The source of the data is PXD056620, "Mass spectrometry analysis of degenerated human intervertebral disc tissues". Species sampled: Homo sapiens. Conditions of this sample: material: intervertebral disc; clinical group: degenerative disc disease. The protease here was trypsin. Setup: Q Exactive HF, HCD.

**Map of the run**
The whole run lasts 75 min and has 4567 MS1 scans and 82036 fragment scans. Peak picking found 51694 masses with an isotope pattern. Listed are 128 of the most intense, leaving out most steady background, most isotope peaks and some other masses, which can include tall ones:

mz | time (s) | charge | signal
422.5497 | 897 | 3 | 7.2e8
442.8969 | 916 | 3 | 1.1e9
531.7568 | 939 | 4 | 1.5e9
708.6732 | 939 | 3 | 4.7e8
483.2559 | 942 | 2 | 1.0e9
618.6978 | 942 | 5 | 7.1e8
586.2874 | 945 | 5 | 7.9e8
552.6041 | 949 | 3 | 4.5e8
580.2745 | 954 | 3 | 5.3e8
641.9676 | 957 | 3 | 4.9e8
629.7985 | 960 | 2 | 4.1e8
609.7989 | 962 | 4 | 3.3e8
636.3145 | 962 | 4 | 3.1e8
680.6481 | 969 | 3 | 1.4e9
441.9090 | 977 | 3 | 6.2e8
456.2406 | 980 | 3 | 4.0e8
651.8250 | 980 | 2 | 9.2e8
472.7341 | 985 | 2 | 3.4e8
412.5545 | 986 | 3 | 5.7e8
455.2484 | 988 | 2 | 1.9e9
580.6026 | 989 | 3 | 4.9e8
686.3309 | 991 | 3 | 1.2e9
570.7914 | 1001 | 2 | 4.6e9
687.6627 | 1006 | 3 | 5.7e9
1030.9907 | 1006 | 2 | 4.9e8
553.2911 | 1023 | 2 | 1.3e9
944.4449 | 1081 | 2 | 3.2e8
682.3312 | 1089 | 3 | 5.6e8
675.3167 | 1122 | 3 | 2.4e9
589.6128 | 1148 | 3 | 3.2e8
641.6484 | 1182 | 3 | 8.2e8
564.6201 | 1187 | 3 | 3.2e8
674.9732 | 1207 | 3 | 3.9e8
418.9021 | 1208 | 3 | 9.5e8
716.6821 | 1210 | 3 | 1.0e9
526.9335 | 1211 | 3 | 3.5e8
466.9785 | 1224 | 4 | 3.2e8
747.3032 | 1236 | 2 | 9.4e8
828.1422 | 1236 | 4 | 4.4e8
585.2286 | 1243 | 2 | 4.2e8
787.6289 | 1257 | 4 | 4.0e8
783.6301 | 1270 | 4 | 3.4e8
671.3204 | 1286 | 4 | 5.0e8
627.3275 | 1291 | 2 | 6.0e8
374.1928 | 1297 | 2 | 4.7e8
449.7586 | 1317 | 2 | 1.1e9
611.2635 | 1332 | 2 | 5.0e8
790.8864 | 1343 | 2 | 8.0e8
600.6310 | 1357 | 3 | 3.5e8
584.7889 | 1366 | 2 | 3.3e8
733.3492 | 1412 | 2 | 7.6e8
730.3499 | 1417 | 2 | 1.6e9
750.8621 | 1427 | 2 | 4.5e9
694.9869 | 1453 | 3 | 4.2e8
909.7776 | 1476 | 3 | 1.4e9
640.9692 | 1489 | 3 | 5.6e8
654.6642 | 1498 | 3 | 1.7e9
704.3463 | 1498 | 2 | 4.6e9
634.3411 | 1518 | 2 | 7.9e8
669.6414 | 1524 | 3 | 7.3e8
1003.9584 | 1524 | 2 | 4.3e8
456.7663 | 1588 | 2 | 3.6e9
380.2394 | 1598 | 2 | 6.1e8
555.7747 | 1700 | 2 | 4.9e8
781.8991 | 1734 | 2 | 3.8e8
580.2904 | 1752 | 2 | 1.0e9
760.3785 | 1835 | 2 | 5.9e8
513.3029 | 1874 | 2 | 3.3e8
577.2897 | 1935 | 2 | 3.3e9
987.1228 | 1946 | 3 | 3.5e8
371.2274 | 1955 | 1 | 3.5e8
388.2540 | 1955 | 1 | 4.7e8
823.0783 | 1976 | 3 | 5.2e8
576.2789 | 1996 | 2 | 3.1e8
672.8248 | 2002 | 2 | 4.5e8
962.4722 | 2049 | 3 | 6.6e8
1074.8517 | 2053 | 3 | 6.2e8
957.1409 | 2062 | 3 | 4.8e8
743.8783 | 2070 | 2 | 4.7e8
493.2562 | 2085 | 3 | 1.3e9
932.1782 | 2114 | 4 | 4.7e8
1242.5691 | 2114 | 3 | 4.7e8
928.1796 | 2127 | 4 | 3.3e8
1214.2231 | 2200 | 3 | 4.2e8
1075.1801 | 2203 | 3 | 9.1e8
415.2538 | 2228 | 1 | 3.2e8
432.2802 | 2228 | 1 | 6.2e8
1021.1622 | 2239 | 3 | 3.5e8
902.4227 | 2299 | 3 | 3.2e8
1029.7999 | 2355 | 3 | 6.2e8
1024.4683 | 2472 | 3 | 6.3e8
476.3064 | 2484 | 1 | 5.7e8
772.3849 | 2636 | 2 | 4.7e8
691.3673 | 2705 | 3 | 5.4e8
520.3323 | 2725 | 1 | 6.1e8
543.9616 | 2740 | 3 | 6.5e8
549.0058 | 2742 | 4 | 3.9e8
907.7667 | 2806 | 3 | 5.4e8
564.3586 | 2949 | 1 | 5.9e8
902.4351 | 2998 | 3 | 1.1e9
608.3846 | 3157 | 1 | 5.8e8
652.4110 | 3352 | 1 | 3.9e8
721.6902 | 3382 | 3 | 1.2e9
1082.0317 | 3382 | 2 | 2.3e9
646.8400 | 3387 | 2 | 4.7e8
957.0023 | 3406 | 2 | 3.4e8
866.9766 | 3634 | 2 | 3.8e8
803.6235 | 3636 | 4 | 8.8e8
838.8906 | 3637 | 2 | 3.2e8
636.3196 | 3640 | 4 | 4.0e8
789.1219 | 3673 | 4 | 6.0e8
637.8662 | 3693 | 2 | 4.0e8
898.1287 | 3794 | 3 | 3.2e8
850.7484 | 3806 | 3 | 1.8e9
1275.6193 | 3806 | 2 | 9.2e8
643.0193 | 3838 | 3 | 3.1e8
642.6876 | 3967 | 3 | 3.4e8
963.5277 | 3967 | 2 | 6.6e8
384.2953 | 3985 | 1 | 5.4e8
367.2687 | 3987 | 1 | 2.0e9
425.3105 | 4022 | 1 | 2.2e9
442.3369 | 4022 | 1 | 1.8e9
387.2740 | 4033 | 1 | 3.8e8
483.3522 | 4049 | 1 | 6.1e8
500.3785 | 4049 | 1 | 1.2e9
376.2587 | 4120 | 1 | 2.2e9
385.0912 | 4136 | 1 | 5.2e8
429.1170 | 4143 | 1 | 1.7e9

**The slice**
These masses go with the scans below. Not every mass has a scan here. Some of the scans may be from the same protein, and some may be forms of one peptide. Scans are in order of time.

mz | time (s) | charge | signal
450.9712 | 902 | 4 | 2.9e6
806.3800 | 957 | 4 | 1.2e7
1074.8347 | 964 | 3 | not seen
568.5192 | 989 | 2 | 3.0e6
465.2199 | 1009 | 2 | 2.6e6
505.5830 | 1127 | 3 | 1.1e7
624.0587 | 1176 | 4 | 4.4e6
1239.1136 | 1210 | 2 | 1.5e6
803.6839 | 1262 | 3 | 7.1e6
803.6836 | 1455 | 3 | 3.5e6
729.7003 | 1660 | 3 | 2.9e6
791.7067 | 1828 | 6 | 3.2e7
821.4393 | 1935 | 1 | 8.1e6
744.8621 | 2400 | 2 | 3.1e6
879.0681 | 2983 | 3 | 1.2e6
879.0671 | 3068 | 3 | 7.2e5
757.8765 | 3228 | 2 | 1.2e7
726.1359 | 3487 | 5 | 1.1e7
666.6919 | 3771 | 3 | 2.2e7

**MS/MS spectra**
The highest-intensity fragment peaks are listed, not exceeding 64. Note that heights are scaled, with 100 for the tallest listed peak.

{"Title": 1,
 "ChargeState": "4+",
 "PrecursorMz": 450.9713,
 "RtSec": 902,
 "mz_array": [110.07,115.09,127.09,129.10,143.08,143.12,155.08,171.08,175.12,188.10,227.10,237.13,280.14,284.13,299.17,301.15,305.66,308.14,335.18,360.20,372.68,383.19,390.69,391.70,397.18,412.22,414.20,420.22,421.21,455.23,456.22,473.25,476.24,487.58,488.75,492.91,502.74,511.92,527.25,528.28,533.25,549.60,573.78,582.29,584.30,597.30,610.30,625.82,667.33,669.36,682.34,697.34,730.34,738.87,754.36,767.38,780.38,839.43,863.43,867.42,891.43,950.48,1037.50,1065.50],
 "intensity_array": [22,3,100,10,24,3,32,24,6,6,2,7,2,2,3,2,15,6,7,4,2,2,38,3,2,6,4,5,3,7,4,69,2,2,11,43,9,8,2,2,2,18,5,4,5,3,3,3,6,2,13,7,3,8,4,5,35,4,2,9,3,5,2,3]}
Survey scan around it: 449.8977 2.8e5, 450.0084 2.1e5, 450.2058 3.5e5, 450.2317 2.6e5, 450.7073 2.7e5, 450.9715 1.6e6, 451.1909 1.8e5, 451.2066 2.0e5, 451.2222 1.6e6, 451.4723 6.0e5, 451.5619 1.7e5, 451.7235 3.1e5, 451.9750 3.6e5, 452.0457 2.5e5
Ion assignments: 175.12 = y1 +R, 360.20 = y3 +GQ, 473.25 = y4 +P[+15.9949], 237.13 = y4^2, 610.30 = y5 +H, 305.66 = y5^2, 667.33 = y6 +G, 780.38 = y7 +P[+15.9949], 390.69 = y7^2, 950.48 = y9 +GL, 1065.50 = y10 +D, 533.25 = y10^2, 597.30 = y11^2 +K, 625.82 = y12^2 +G, 682.34 = y13^2 +P[+15.9949], 455.23 = y13^3, 738.87 = y14^2 +P[+15.9949], 492.91 = y14^3, 767.38 = y15^2 +G, 511.92 = y15^3, 549.60 = y16^3 +P[+15.9949], 155.08 = b2 +GP, 456.22 = y4-NH3, 502.74 = b11-NH3^2, 127.09 = a2, 143.08 = int. P[+15.9949]G-CO, 171.08 = int. P[+15.9949]G, 227.10 = int. P[+15.9949]P[+15.9949], 284.13 = int. P[+15.9949]GP[+15.9949], 299.17 = int. P[+15.9949]GK, 301.15 = int. GKD, 308.14 = int. P[+15.9949]GH, 412.22 = int. P[+15.9949]P[+15.9949]GK, 414.20 = int. P[+15.9949]GKD, 582.29 = int. P[+15.9949]GP[+15.9949]P[+15.9949]GK, 110.07 = imm(H)
Suggested sequence: GPP[+15.9949]GP[+15.9949]P[+15.9949]GKDGLP[+15.9949]GHP[+15.9949]GQR (moderate)
From: Collagen alpha-1(XI) chain (COL11A1, P12107) (or a close relative), if the peptide is right

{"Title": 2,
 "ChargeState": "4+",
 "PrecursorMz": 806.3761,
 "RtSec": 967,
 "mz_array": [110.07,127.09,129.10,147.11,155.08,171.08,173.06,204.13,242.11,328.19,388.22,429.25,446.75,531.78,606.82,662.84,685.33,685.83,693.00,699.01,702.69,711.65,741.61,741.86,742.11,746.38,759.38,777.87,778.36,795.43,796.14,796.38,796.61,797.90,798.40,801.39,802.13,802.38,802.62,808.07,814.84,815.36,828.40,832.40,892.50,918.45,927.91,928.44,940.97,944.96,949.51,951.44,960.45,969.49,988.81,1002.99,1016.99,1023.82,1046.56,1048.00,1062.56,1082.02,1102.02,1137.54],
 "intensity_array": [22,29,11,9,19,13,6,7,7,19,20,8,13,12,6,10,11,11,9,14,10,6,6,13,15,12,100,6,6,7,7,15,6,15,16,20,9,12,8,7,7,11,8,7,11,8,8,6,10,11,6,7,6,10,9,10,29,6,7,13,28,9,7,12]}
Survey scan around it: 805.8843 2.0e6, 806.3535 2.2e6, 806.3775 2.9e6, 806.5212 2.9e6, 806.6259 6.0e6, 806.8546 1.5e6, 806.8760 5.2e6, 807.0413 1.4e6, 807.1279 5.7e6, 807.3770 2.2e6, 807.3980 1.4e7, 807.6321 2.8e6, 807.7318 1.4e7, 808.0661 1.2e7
Ion assignments: 147.11 = y1 +K, 204.13 = y2 +G, 429.25 = y5 +GPA, 795.43 = y9, 892.50 = y10 +P, 446.75 = y10^2, 949.51 = y11 +G, 1062.56 = y12 +P[+15.9949], 531.78 = y12^2, 797.90 = y18^2, 918.45 = y21^2 +P[+15.9949]GA, 741.61 = y33^4, 173.06 = b2 +DG, 814.84 = b18^2, 129.10 = y1-H2O, 802.13 = parent-NH3^4, 242.11 = int. P[+15.9949]GA, 110.07 = imm(H), 741.86 = y33^4 iso1, 742.11 = y33^4 iso2, 798.40 = y18^2 iso1, 802.38 = parent-NH3^4 iso1
Suggested sequence: DGSP[+15.9949]GGKGDRGENGSP[+15.9949]GAPGAP[+15.9949]GHP[+15.9949]GPP[+15.9949]GPVGPAGK (very weak); alternatively DGSP[+15.9949]GGKGDRGENGSP[+15.9949]GAP[+15.9949]GAPGHP[+15.9949]GPP[+15.9949]GPVGPAGK (very weak)
From: Collagen alpha-1(III) chain (COL3A1, P02461), if the peptide is right

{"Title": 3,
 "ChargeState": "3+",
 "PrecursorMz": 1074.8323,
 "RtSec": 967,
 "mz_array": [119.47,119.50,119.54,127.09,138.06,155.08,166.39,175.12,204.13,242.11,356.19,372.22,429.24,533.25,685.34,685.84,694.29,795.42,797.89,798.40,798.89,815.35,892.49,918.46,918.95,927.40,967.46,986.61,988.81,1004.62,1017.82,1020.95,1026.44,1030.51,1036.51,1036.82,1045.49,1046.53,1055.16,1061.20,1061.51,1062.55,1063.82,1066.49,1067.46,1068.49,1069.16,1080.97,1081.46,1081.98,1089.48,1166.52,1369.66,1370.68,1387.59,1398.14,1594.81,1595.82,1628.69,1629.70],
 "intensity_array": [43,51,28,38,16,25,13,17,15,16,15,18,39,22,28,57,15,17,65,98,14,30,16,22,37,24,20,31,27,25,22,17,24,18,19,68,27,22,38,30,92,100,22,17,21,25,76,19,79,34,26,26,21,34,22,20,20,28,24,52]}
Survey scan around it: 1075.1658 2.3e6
Ion assignments: 204.13 = y2 +GK, 372.22 = y4 +PA, 429.24 = y5 +G, 892.49 = y10, 1062.55 = y12 +P[+15.9949]G, 1369.66 = y15 +P[+15.9949]GH, 685.34 = y15^2, 1594.81 = y18 +PGA, 797.89 = y18^2, 918.46 = y21^2 +P[+15.9949]GA, 1387.59 = b15, 694.29 = b15^2, 1628.69 = b18 +P[+15.9949]GA, 927.40 = b21^2 +PGA, 1080.97 = b24^2 +P[+15.9949]GH, 1069.16 = parent-NH3^3, 242.11 = int. P[+15.9949]GA, 356.19 = int. P[+15.9949]GGK, 533.25 = int. PGAP[+15.9949]GH, 1370.68 = y15 iso1, 1595.82 = y18 iso1
Suggested sequence: DGSP[+15.9949]GGKGDRGENGSP[+15.9949]GAPGAP[+15.9949]GHP[+15.9949]GPP[+15.9949]GPVGPAGK (very weak)
From: Collagen alpha-1(III) chain (COL3A1, P02461), if the peptide is right

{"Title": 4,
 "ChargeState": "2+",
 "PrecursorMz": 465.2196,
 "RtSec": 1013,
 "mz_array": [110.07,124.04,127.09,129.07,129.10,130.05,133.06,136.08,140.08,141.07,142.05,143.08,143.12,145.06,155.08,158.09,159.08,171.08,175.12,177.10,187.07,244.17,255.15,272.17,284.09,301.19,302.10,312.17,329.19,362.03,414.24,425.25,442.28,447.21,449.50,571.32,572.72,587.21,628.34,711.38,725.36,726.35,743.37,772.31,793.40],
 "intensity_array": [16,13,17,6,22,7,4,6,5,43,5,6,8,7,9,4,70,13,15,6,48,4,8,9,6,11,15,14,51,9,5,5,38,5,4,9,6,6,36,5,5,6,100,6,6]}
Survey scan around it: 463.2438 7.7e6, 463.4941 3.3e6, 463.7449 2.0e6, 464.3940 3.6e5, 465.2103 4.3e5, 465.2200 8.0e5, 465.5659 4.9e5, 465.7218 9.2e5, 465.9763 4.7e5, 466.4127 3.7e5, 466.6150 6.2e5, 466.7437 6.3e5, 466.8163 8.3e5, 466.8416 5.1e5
Ion assignments: 175.12 = y1 +R, 272.17 = y2 +P, 329.19 = y3 +G, 442.28 = y4 +I, 571.32 = y5 +E, 628.34 = y6 +G, 743.37 = y7 +D, 187.07 = b2 +GE, 302.10 = b3 +D, 158.09 = y1-NH3, 255.15 = y2-NH3, 312.17 = y3-NH3, 425.25 = y4-NH3, 725.36 = y7-H2O, 726.35 = y7-NH3, 284.09 = b3-H2O, 159.08 = a2, 127.09 = int. GP-CO, 155.08 = int. GP
Suggested sequence: GEDGEIGPR (very strong)
From: Collagen alpha-1(XI) chain (COL11A1, P12107)

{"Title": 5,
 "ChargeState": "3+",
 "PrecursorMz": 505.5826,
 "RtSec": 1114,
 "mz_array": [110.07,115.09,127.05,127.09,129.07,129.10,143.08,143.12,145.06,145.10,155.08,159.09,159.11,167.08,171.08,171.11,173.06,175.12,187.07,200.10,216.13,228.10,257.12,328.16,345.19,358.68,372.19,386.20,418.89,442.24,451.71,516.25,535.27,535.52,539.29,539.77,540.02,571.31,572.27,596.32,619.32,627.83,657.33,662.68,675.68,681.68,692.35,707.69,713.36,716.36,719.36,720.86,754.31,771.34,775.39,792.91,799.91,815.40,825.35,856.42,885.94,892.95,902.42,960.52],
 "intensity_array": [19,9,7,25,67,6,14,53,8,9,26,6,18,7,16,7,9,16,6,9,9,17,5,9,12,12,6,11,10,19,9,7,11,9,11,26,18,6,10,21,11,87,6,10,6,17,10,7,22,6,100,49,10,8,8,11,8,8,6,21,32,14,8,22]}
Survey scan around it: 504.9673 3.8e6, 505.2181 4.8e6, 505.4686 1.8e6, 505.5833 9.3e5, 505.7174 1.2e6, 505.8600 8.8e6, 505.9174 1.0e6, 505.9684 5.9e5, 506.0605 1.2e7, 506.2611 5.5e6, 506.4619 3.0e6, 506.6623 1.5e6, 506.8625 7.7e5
Ion assignments: 175.12 = y1 +R, 345.19 = y3 +GP[+15.9949], 442.24 = y4 +P, 539.29 = y5 +P, 596.32 = y6 +G, 960.52 = y10, 173.06 = b2 +DG, 328.16 = y3-NH3, 145.06 = a2, 110.07 = imm(H)
Suggested sequence: DGTSGHPGPIGPPGP[+15.9949]R (very weak); alternatively DGTSGHPGPIGPP[+15.9949]GPR (very weak)
From: Collagen alpha-1(III) chain (COL3A1, P02461), if the peptide is right

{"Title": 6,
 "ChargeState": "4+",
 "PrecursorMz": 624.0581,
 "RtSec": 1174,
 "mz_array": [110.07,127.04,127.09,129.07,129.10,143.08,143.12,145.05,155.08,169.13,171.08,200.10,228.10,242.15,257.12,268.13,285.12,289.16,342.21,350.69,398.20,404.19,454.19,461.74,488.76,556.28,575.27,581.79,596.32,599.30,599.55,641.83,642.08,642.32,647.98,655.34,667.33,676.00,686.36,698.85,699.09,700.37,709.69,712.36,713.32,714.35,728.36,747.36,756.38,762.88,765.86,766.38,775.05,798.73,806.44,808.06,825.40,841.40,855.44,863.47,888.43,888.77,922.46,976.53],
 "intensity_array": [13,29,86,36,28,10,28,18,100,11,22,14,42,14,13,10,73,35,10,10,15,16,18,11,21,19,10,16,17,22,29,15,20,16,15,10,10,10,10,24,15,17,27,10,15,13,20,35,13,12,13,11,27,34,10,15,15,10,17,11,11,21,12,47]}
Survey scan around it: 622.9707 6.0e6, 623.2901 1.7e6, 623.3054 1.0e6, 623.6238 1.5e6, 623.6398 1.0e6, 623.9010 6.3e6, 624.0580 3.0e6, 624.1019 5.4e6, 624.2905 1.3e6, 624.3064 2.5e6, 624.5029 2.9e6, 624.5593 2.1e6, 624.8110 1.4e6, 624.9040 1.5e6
Ion assignments: 596.32 = y6, 806.44 = y8 +PI, 863.47 = y9 +G, 976.53 = y10 +P[+15.9949], 488.76 = y10^2, 765.86 = y16^2, 647.98 = y20^3, 728.36 = y23^3 +PSG, 747.36 = y24^3 +G, 155.08 = b2 +GP, 127.09 = a2, 268.13 = int. P[+15.9949]GP, 110.07 = imm(H)
Suggested sequence: GPVGPSGP[+15.9949]P[+15.9949]GKDGTSGHP[+15.9949]GPIGPP[+15.9949]GPR (very weak)
From: Collagen alpha-1(III) chain (COL3A1, P02461), if the peptide is right

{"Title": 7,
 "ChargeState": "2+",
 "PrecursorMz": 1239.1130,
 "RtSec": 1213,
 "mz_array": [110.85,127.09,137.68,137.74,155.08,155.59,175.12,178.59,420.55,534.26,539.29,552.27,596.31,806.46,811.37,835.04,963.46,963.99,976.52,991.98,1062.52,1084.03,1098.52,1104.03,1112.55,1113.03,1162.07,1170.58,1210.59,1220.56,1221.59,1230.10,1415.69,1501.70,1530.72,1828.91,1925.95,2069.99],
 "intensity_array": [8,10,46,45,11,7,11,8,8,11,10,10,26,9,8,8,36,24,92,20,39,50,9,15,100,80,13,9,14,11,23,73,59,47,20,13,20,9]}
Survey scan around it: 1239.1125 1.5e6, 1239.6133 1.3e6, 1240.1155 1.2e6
Ion assignments: 175.12 = y1 +R, 539.29 = y5, 596.31 = y6 +G, 806.46 = y8 +PI, 976.52 = y10 +P[+15.9949]G, 1415.69 = y15, 1530.72 = y16 +D, 1828.91 = y19 +P[+15.9949]GK, 1925.95 = y20 +P, 963.46 = y20^2, 991.98 = y21^2 +G, 2069.99 = y22 +S, 1084.03 = y23^2 +P, 1112.55 = y24^2 +G, 1162.07 = y25^2 +V, 1210.59 = y26^2 +P, 155.08 = b2 +GP, 552.27 = b7, 1062.52 = b12, 1501.70 = b17, 1104.03 = y24-NH3^2, 534.26 = b7-H2O, 127.09 = a2, 1230.10 = parent-H2O^2
Suggested sequence: GPVGPSGPP[+15.9949]GKDGTSGHP[+15.9949]GPIGPP[+15.9949]GPR (weak)
From: Collagen alpha-1(III) chain (COL3A1, P02461), if the peptide is right

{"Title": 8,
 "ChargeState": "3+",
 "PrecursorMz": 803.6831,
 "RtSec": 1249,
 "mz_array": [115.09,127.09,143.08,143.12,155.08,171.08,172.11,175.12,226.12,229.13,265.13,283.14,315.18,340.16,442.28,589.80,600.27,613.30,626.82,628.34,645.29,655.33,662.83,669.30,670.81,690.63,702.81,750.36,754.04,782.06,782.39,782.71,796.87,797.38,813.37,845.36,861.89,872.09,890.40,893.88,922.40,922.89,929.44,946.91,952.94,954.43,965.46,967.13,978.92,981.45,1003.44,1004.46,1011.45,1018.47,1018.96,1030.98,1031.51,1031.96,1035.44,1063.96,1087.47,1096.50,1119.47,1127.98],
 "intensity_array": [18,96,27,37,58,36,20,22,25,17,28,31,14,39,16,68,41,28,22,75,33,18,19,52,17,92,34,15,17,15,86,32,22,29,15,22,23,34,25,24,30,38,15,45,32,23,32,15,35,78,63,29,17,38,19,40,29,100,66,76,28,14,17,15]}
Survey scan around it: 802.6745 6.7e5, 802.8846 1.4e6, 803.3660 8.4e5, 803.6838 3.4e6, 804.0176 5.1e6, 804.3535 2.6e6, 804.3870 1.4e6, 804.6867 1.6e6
Against scan 4, the neutral mass is about 1479.60 Da heavier. The peaks in common include that scan's y1, y4 and y6.
Ion assignments: 175.12 = y1 +R, 442.28 = y4 +IGP, 628.34 = y6 +GE, 929.44 = y9 +GED, 645.29 = y12^2 +GM[+15.9949]R, 702.81 = y13^2 +D, 845.36 = y16^2 +P[+15.9949]GD, 893.88 = y17^2 +P, 922.40 = y18^2 +G, 978.92 = y19^2 +P[+15.9949], 1035.44 = y20^2 +P[+15.9949], 1063.96 = y21^2 +G, 1127.98 = y22^2 +Q, 155.08 = b2 +GP, 283.14 = b3 +Q, 340.16 = b4 +G, 890.40 = b10, 613.30 = y12-CH4SO^2, 670.81 = y13-CH4SO^2, 861.89 = y17-CH4SO^2, 946.91 = y19-CH4SO^2, 1003.44 = y20-CH4SO^2, 1031.96 = y21-CH4SO^2, 1119.47 = y22-NH3^2, 265.13 = b3-H2O, 127.09 = a2
Suggested sequence: GPQGP[+15.9949]P[+15.9949]GPP[+15.9949]GDDGM[+15.9949]RGEDGEIGPR (moderate)
From: Collagen alpha-1(XI) chain (COL11A1, P12107), if the peptide is right

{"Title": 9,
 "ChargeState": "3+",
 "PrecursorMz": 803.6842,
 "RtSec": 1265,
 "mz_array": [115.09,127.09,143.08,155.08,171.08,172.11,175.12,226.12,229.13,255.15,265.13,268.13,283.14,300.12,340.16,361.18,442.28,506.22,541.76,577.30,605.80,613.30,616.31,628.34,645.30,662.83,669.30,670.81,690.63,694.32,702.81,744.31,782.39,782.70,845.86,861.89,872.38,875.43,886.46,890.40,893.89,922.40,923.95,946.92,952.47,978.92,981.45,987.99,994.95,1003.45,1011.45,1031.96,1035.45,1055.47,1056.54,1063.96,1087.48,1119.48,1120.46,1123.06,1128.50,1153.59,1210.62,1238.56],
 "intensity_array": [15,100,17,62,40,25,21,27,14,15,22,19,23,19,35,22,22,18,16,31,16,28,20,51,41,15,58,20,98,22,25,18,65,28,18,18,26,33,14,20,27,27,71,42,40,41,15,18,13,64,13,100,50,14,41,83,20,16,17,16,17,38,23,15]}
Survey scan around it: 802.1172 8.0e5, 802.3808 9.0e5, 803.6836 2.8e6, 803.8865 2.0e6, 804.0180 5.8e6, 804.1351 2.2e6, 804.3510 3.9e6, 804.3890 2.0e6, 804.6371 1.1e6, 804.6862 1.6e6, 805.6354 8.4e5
Compared with scan 4, this peptide measures about 1479.61 Da heavier. Shared peaks include scan 4's y1, y4 and y6.
Ion assignments: 175.12 = y1 +R, 442.28 = y4 +IGP, 628.34 = y6 +GE, 645.30 = y12^2, 702.81 = y13^2 +D, 893.89 = y17^2, 922.40 = y18^2 +G, 978.92 = y19^2 +P[+15.9949], 1035.45 = y20^2 +P[+15.9949], 1063.96 = y21^2 +G, 155.08 = b2 +GP, 283.14 = b3 +Q, 340.16 = b4 +G, 890.40 = b10, 1120.46 = b12 +DD, 613.30 = y12-CH4SO^2, 670.81 = y13-CH4SO^2, 861.89 = y17-CH4SO^2, 946.92 = y19-CH4SO^2, 1003.45 = y20-CH4SO^2, 1031.96 = y21-CH4SO^2, 1119.48 = y22-NH3^2, 265.13 = b3-H2O, 127.09 = a2, 255.15 = a3, 268.13 = int. P[+15.9949]GP
Suggested sequence: GPQGP[+15.9949]P[+15.9949]GPP[+15.9949]GDDGM[+15.9949]RGEDGEIGPR (moderate)
From: Collagen alpha-1(XI) chain (COL11A1, P12107), if the peptide is right

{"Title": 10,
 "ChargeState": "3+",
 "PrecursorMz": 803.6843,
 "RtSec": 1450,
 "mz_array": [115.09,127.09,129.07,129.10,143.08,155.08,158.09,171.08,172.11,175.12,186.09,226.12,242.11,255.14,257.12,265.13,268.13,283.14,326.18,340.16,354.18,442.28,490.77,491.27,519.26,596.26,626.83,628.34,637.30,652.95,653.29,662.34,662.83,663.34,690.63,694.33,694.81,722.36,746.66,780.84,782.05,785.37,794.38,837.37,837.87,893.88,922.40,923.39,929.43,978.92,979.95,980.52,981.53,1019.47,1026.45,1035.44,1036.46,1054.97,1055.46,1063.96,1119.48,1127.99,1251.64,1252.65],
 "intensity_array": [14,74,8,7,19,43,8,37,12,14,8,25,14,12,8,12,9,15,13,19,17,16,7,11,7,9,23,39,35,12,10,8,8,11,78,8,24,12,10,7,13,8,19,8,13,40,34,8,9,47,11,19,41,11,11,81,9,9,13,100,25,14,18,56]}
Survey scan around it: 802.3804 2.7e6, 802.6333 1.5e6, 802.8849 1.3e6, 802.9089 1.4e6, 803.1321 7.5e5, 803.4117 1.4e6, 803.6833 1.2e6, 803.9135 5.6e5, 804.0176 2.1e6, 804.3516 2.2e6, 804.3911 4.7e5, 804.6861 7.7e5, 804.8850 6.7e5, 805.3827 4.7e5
Against scan 4, the neutral mass is about 1479.61 Da heavier. Shared peaks include scan 4's y1, y4 and y6.
Ion assignments: 175.12 = y1 +R, 442.28 = y4 +IGP, 628.34 = y6 +GE, 929.43 = y9 +GED, 637.30 = y12^2 +GMR, 694.81 = y13^2 +D, 780.84 = y15^2 +GD, 837.37 = y16^2 +P[+15.9949], 893.88 = y17^2 +P[+15.9949], 922.40 = y18^2 +G, 978.92 = y19^2 +P[+15.9949], 1035.44 = y20^2 +P[+15.9949], 1063.96 = y21^2 +G, 1127.99 = y22^2 +Q, 155.08 = b2 +GP, 283.14 = b3 +Q, 340.16 = b4 +G, 158.09 = y1-NH3, 1026.45 = y20-H2O^2, 1119.48 = y22-NH3^2, 265.13 = b3-H2O, 127.09 = a2, 255.14 = a3, 143.08 = int. GP[+15.9949]-CO, 171.08 = int. GP[+15.9949], 186.09 = int. QG, 226.12 = int. PQ, 837.87 = y16^2 iso1
Suggested sequence: GPQGP[+15.9949]P[+15.9949]GP[+15.9949]P[+15.9949]GDDGMRGEDGEIGPR (strong)
From: Collagen alpha-1(XI) chain (COL11A1, P12107)

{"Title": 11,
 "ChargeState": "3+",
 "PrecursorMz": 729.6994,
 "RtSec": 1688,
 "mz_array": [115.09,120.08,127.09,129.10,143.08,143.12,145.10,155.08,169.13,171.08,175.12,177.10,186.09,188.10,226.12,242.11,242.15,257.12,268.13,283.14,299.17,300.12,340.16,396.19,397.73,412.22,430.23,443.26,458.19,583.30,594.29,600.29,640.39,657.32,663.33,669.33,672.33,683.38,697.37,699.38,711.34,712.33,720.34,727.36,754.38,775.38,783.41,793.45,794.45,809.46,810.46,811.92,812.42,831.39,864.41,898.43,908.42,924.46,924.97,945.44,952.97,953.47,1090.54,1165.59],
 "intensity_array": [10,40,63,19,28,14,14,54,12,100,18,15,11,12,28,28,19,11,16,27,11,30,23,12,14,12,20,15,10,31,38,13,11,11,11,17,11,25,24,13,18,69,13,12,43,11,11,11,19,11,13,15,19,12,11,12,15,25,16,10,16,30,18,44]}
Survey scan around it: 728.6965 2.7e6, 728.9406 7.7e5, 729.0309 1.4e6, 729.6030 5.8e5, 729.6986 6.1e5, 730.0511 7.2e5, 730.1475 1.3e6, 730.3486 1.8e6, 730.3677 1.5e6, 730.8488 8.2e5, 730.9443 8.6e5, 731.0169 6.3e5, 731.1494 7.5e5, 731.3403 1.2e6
Ion assignments: 430.23 = y4, 600.29 = y6 +P[+15.9949]G, 697.37 = y7 +P, 754.38 = y8 +G, 1165.59 = y12, 583.30 = y12^2, 783.41 = y16^2, 811.92 = y17^2 +G, 924.46 = y19^2 +PQ, 952.97 = y20^2 +G, 155.08 = b2 +GP, 283.14 = b3 +Q, 340.16 = b4 +G, 129.10 = y1-H2O, 299.17 = y3-H2O, 412.22 = y4-H2O, 127.09 = a2, 268.13 = int. GPP[+15.9949], 120.08 = imm(F), 812.42 = y17^2 iso1, 953.47 = y20^2 iso1
Suggested sequence: GPQGPQGPVGFP[+15.9949]GP[+15.9949]KGPP[+15.9949]GP[+15.9949]P[+15.9949]GK (weak)
From: Collagen alpha-1(XI) chain (COL11A1, P12107), if the peptide is right

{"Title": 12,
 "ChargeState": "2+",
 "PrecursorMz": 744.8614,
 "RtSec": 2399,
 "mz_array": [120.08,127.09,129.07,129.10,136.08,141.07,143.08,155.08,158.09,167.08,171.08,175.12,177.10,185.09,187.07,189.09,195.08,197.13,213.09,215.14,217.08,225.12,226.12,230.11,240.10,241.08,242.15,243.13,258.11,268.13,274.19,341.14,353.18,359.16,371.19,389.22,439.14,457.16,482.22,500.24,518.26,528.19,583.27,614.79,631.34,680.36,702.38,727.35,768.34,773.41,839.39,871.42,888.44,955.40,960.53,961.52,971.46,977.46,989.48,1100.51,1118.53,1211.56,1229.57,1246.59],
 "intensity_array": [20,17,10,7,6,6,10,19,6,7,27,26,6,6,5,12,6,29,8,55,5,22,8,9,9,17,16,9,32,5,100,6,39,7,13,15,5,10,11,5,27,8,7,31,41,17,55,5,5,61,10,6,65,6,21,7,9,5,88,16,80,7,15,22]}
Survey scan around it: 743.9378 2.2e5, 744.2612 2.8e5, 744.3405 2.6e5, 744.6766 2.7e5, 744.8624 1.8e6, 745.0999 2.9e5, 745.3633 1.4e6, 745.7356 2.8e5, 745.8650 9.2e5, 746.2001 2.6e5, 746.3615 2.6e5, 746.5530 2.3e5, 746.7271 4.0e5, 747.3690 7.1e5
Ion assignments: 175.12 = y1 +R, 274.19 = y2 +V, 389.22 = y3 +D, 518.26 = y4 +Q[+0.9840], 631.34 = y5 +L, 702.38 = y6 +A, 773.41 = y7 +A, 888.44 = y8 +N[+0.9840], 989.48 = y9 +T, 1118.53 = y10 +E, 1246.59 = y11 +Q, 243.13 = b2 +EL, 371.19 = b3 +Q, 971.46 = b9, 1100.51 = b10 +Q[+0.9840], 158.09 = y1-NH3, 500.24 = y4-H2O, 871.42 = y8-NH3, 1229.57 = y11-NH3, 614.79 = y11-H2O^2, 225.12 = b2-H2O, 353.18 = b3-H2O, 482.22 = b4-H2O, 583.27 = b5-H2O, 215.14 = a2, 143.08 = int. AA, 187.07 = int. N[+0.9840]A, 189.09 = int. TN[+0.9840]-CO, 217.08 = int. TN[+0.9840], 230.11 = int. QE-CO, 240.10 = int. QE-H2O, 242.15 = int. LQ, 258.11 = int. QE, 341.14 = int. QET-H2O, 359.16 = int. QET
Suggested sequence: ELQETN[+0.9840]AALQ[+0.9840]DVR (very strong)
From: Cartilage oligomeric matrix protein (COMP, P49747)

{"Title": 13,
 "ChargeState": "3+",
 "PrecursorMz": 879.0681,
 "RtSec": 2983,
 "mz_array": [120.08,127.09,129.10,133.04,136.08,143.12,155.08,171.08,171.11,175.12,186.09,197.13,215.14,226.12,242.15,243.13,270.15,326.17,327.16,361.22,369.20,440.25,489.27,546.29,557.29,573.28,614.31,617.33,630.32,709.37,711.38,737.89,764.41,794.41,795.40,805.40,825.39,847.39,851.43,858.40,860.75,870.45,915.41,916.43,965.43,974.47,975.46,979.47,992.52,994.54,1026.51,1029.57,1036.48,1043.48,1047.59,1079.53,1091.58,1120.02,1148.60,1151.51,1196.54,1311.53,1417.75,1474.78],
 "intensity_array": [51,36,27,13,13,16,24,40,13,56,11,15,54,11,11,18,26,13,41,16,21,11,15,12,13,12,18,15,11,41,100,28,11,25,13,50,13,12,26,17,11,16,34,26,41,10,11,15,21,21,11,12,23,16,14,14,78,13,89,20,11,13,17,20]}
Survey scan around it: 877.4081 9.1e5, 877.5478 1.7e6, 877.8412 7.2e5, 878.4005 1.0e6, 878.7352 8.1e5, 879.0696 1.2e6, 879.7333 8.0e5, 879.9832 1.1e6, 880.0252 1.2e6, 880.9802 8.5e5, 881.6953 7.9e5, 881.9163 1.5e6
Ion assignments: 175.12 = y1 +R, 361.22 = y3 +SV, 489.27 = y4 +Q, 617.33 = y5 +Q, 805.40 = y7 +GM, 965.43 = y8 +C[+57.0215], 1036.48 = y9 +A, 1151.51 = y10 +D, 1311.53 = y11 +C[+57.0215], 243.13 = b2 +EI, 326.17 = b3-H2O, 1029.57 = b9-NH3, 215.14 = a2, 120.08 = imm(F), 133.04 = imm(C(cam))
Suggested sequence: EITFLKNTVM[+15.9949]EC[+57.0215]DAC[+57.0215]GMQQSVR isolated at M+2 (strong); alternatively EITFLKN[+0.9840]TVM[+15.9949]EC[+57.0215]DAC[+57.0215]GMQQSVR isolated at M+1 (very weak)
From: Cartilage oligomeric matrix protein (COMP, P49747)

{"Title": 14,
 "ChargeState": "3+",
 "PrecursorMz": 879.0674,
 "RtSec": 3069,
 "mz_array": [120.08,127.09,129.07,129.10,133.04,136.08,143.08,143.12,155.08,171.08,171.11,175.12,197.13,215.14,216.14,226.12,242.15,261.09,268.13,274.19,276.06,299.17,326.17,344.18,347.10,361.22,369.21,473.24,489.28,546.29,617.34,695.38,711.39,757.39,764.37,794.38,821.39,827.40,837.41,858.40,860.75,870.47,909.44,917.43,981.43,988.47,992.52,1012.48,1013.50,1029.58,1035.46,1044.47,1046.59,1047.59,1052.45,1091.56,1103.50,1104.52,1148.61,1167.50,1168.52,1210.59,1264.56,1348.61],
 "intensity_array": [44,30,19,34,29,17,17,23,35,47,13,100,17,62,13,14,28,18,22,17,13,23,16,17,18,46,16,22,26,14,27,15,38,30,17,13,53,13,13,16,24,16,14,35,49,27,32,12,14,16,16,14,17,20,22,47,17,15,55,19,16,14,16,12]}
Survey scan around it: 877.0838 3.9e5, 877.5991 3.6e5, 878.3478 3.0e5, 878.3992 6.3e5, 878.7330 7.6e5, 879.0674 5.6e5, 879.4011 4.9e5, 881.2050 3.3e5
Ion assignments: 175.12 = y1 +R, 274.19 = y2 +V, 361.22 = y3 +S, 489.28 = y4 +Q, 617.34 = y5 +Q, 764.37 = y6 +M[+15.9949], 821.39 = y7 +G, 981.43 = y8 +C[+57.0215], 1052.45 = y9 +A, 1167.50 = y10 +D, 344.18 = b3 +EIT, 1046.59 = b9, 757.39 = y7-CH4SO, 917.43 = y8-CH4SO, 326.17 = b3-H2O, 473.24 = b4-H2O, 1029.58 = b9-NH3, 215.14 = a2, 347.10 = int. C[+57.0215]DA, 120.08 = imm(F), 133.04 = imm(C(cam)), 1047.59 = b9 iso1
Suggested sequence: EITFLKNTVMEC[+57.0215]DAC[+57.0215]GM[+15.9949]QQSVR isolated at M+2 (very strong)
From: Cartilage oligomeric matrix protein (COMP, P49747)

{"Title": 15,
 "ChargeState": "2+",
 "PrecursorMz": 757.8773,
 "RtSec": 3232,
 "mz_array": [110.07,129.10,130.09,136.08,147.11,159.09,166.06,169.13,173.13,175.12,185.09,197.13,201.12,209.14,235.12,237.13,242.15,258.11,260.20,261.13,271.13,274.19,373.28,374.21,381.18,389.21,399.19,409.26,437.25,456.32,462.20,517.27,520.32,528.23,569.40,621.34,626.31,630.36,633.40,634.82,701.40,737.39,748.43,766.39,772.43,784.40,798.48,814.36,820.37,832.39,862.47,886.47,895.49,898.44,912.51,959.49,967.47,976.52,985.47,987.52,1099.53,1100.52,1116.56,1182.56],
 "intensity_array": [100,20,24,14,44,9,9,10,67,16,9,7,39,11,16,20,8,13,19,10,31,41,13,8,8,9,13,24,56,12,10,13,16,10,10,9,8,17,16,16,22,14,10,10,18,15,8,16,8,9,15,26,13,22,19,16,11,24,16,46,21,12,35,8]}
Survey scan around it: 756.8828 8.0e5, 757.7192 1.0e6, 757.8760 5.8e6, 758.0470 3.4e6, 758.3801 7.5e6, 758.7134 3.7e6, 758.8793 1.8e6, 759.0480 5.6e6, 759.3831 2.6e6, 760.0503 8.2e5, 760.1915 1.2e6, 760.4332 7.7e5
Compared with scan 12, this peptide measures about 26.03 Da heavier. Shared peaks include that scan's y1, y2 and y3.
Ion assignments: 175.12 = y1 +R, 274.19 = y2 +V, 389.21 = y3 +D, 517.27 = y4 +Q, 630.36 = y5 +L, 701.40 = y6 +A, 772.43 = y7 +A, 886.47 = y8 +N, 987.52 = y9 +T, 1116.56 = y10 +E, 271.13 = b2 +[+27.9949]-EL, 399.19 = b3 +Q, 528.23 = b4 +E, 814.36 = b7 +TNA, 381.18 = b3-H2O
Suggested sequence: [+27.9949]-ELQETNAALQDVR (strong)
From: Cartilage oligomeric matrix protein (COMP, P49747)

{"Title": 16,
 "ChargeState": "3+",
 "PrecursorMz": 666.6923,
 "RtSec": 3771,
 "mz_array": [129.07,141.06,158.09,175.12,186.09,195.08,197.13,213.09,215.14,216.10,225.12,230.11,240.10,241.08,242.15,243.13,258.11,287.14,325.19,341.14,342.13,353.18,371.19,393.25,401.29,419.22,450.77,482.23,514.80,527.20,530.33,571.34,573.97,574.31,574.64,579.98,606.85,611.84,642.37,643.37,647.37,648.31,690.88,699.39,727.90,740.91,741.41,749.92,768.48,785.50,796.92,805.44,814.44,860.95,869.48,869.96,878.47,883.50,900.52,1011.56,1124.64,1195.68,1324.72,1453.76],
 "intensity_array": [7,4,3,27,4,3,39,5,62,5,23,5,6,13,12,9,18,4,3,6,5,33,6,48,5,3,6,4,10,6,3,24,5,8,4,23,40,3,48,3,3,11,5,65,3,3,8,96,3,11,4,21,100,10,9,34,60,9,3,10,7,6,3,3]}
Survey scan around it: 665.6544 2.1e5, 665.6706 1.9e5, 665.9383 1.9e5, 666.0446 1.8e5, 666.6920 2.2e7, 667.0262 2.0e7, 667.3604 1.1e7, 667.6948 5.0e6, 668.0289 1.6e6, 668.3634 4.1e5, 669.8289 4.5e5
Against scan 12, the neutral mass is about 509.35 Da heavier. Shared peaks include scan 12's b2, b3 and y1.
Ion assignments: 175.12 = y1 +R, 401.29 = y3 +LL, 530.33 = y4 +E, 785.50 = y6 +VR, 393.25 = y6^2, 900.52 = y7 +D, 450.77 = y7^2, 514.80 = y8^2 +Q, 571.34 = y9^2 +L, 606.85 = y10^2 +A, 642.37 = y11^2 +A, 699.39 = y12^2 +N, 749.92 = y13^2 +T, 814.44 = y14^2 +E, 878.47 = y15^2 +Q, 243.13 = b2 +EL, 371.19 = b3 +Q, 158.09 = y1-NH3, 768.48 = y6-NH3, 883.50 = y7-NH3, 1011.56 = y8-NH3, 1124.64 = y9-NH3, 1195.68 = y10-NH3, 690.88 = y12-NH3^2, 740.91 = y13-H2O^2, 741.41 = y13-NH3^2, 805.44 = y14-H2O^2, 869.96 = y15-NH3^2, 225.12 = b2-H2O, 353.18 = b3-H2O, 482.23 = b4-H2O, 215.14 = a2, 186.09 = int. NA, 216.10 = int. TN, 230.11 = int. QE-CO, 240.10 = int. QE-H2O, 242.15 = int. LQ, 258.11 = int. QE, 287.14 = int. TNA
Suggested sequence: ELQETNAALQDVRELLR (very strong)
From: Cartilage oligomeric matrix protein (COMP, P49747)

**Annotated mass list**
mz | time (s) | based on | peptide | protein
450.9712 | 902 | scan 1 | GPP[+15.9949]GP[+15.9949]P[+15.9949]GKDGLP[+15.9949]GHP[+15.9949]GQR (uncertain) | COL11A1 (or a close relative), if the peptide is right
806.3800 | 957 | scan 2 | DGSP[+15.9949]GGKGDRGENGSP[+15.9949]GAPGAP[+15.9949]GHP[+15.9949]GPP[+15.9949]GPVGPAGK (only a guess) | COL3A1, if the peptide is right
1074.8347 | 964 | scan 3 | DGSP[+15.9949]GGKGDRGENGSP[+15.9949]GAPGAP[+15.9949]GHP[+15.9949]GPP[+15.9949]GPVGPAGK (only a guess) | COL3A1, if the peptide is right
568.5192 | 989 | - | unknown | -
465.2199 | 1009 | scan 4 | GEDGEIGPR | COL11A1
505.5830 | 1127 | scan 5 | DGTSGHPGPIGPPGP[+15.9949]R (only a guess) | COL3A1, if the peptide is right
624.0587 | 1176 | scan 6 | GPVGPSGP[+15.9949]P[+15.9949]GKDGTSGHP[+15.9949]GPIGPP[+15.9949]GPR (only a guess) | COL3A1, if the peptide is right
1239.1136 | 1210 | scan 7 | GPVGPSGPP[+15.9949]GKDGTSGHP[+15.9949]GPIGPP[+15.9949]GPR (uncertain) | COL3A1, if the peptide is right
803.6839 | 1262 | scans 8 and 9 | GPQGP[+15.9949]P[+15.9949]GPP[+15.9949]GDDGM[+15.9949]RGEDGEIGPR (uncertain) | COL11A1, if the peptide is right
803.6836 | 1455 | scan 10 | GPQGP[+15.9949]P[+15.9949]GP[+15.9949]P[+15.9949]GDDGMRGEDGEIGPR | COL11A1
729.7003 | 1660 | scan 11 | GPQGPQGPVGFP[+15.9949]GP[+15.9949]KGPP[+15.9949]GP[+15.9949]P[+15.9949]GK (only a guess) | COL11A1, if the peptide is right
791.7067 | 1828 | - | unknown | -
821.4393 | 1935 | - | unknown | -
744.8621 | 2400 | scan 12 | ELQETN[+0.9840]AALQ[+0.9840]DVR | COMP
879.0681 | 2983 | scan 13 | EITFLKNTVM[+15.9949]EC[+57.0215]DAC[+57.0215]GMQQSVR isolated at M+2 | COMP
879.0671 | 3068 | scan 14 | EITFLKNTVMEC[+57.0215]DAC[+57.0215]GM[+15.9949]QQSVR isolated at M+2 | COMP
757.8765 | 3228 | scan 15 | [+27.9949]-ELQETNAALQDVR | COMP
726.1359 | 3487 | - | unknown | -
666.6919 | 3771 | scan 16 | ELQETNAALQDVRELLR | COMP

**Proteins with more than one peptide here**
- Scans 4 and 10: 2 peptides of Collagen alpha-1(XI) chain (COL11A1, P12107). These scans cover residues 619-642 of its 1806 residues. Scans 1, 8, 9 and 11 may belong here too.
- Scans 12, 13, 14, 15 and 16: 3 peptides of Cartilage oligomeric matrix protein (COMP, P49747). These scans cover residues 37-53 and 58-79 of its 757 residues.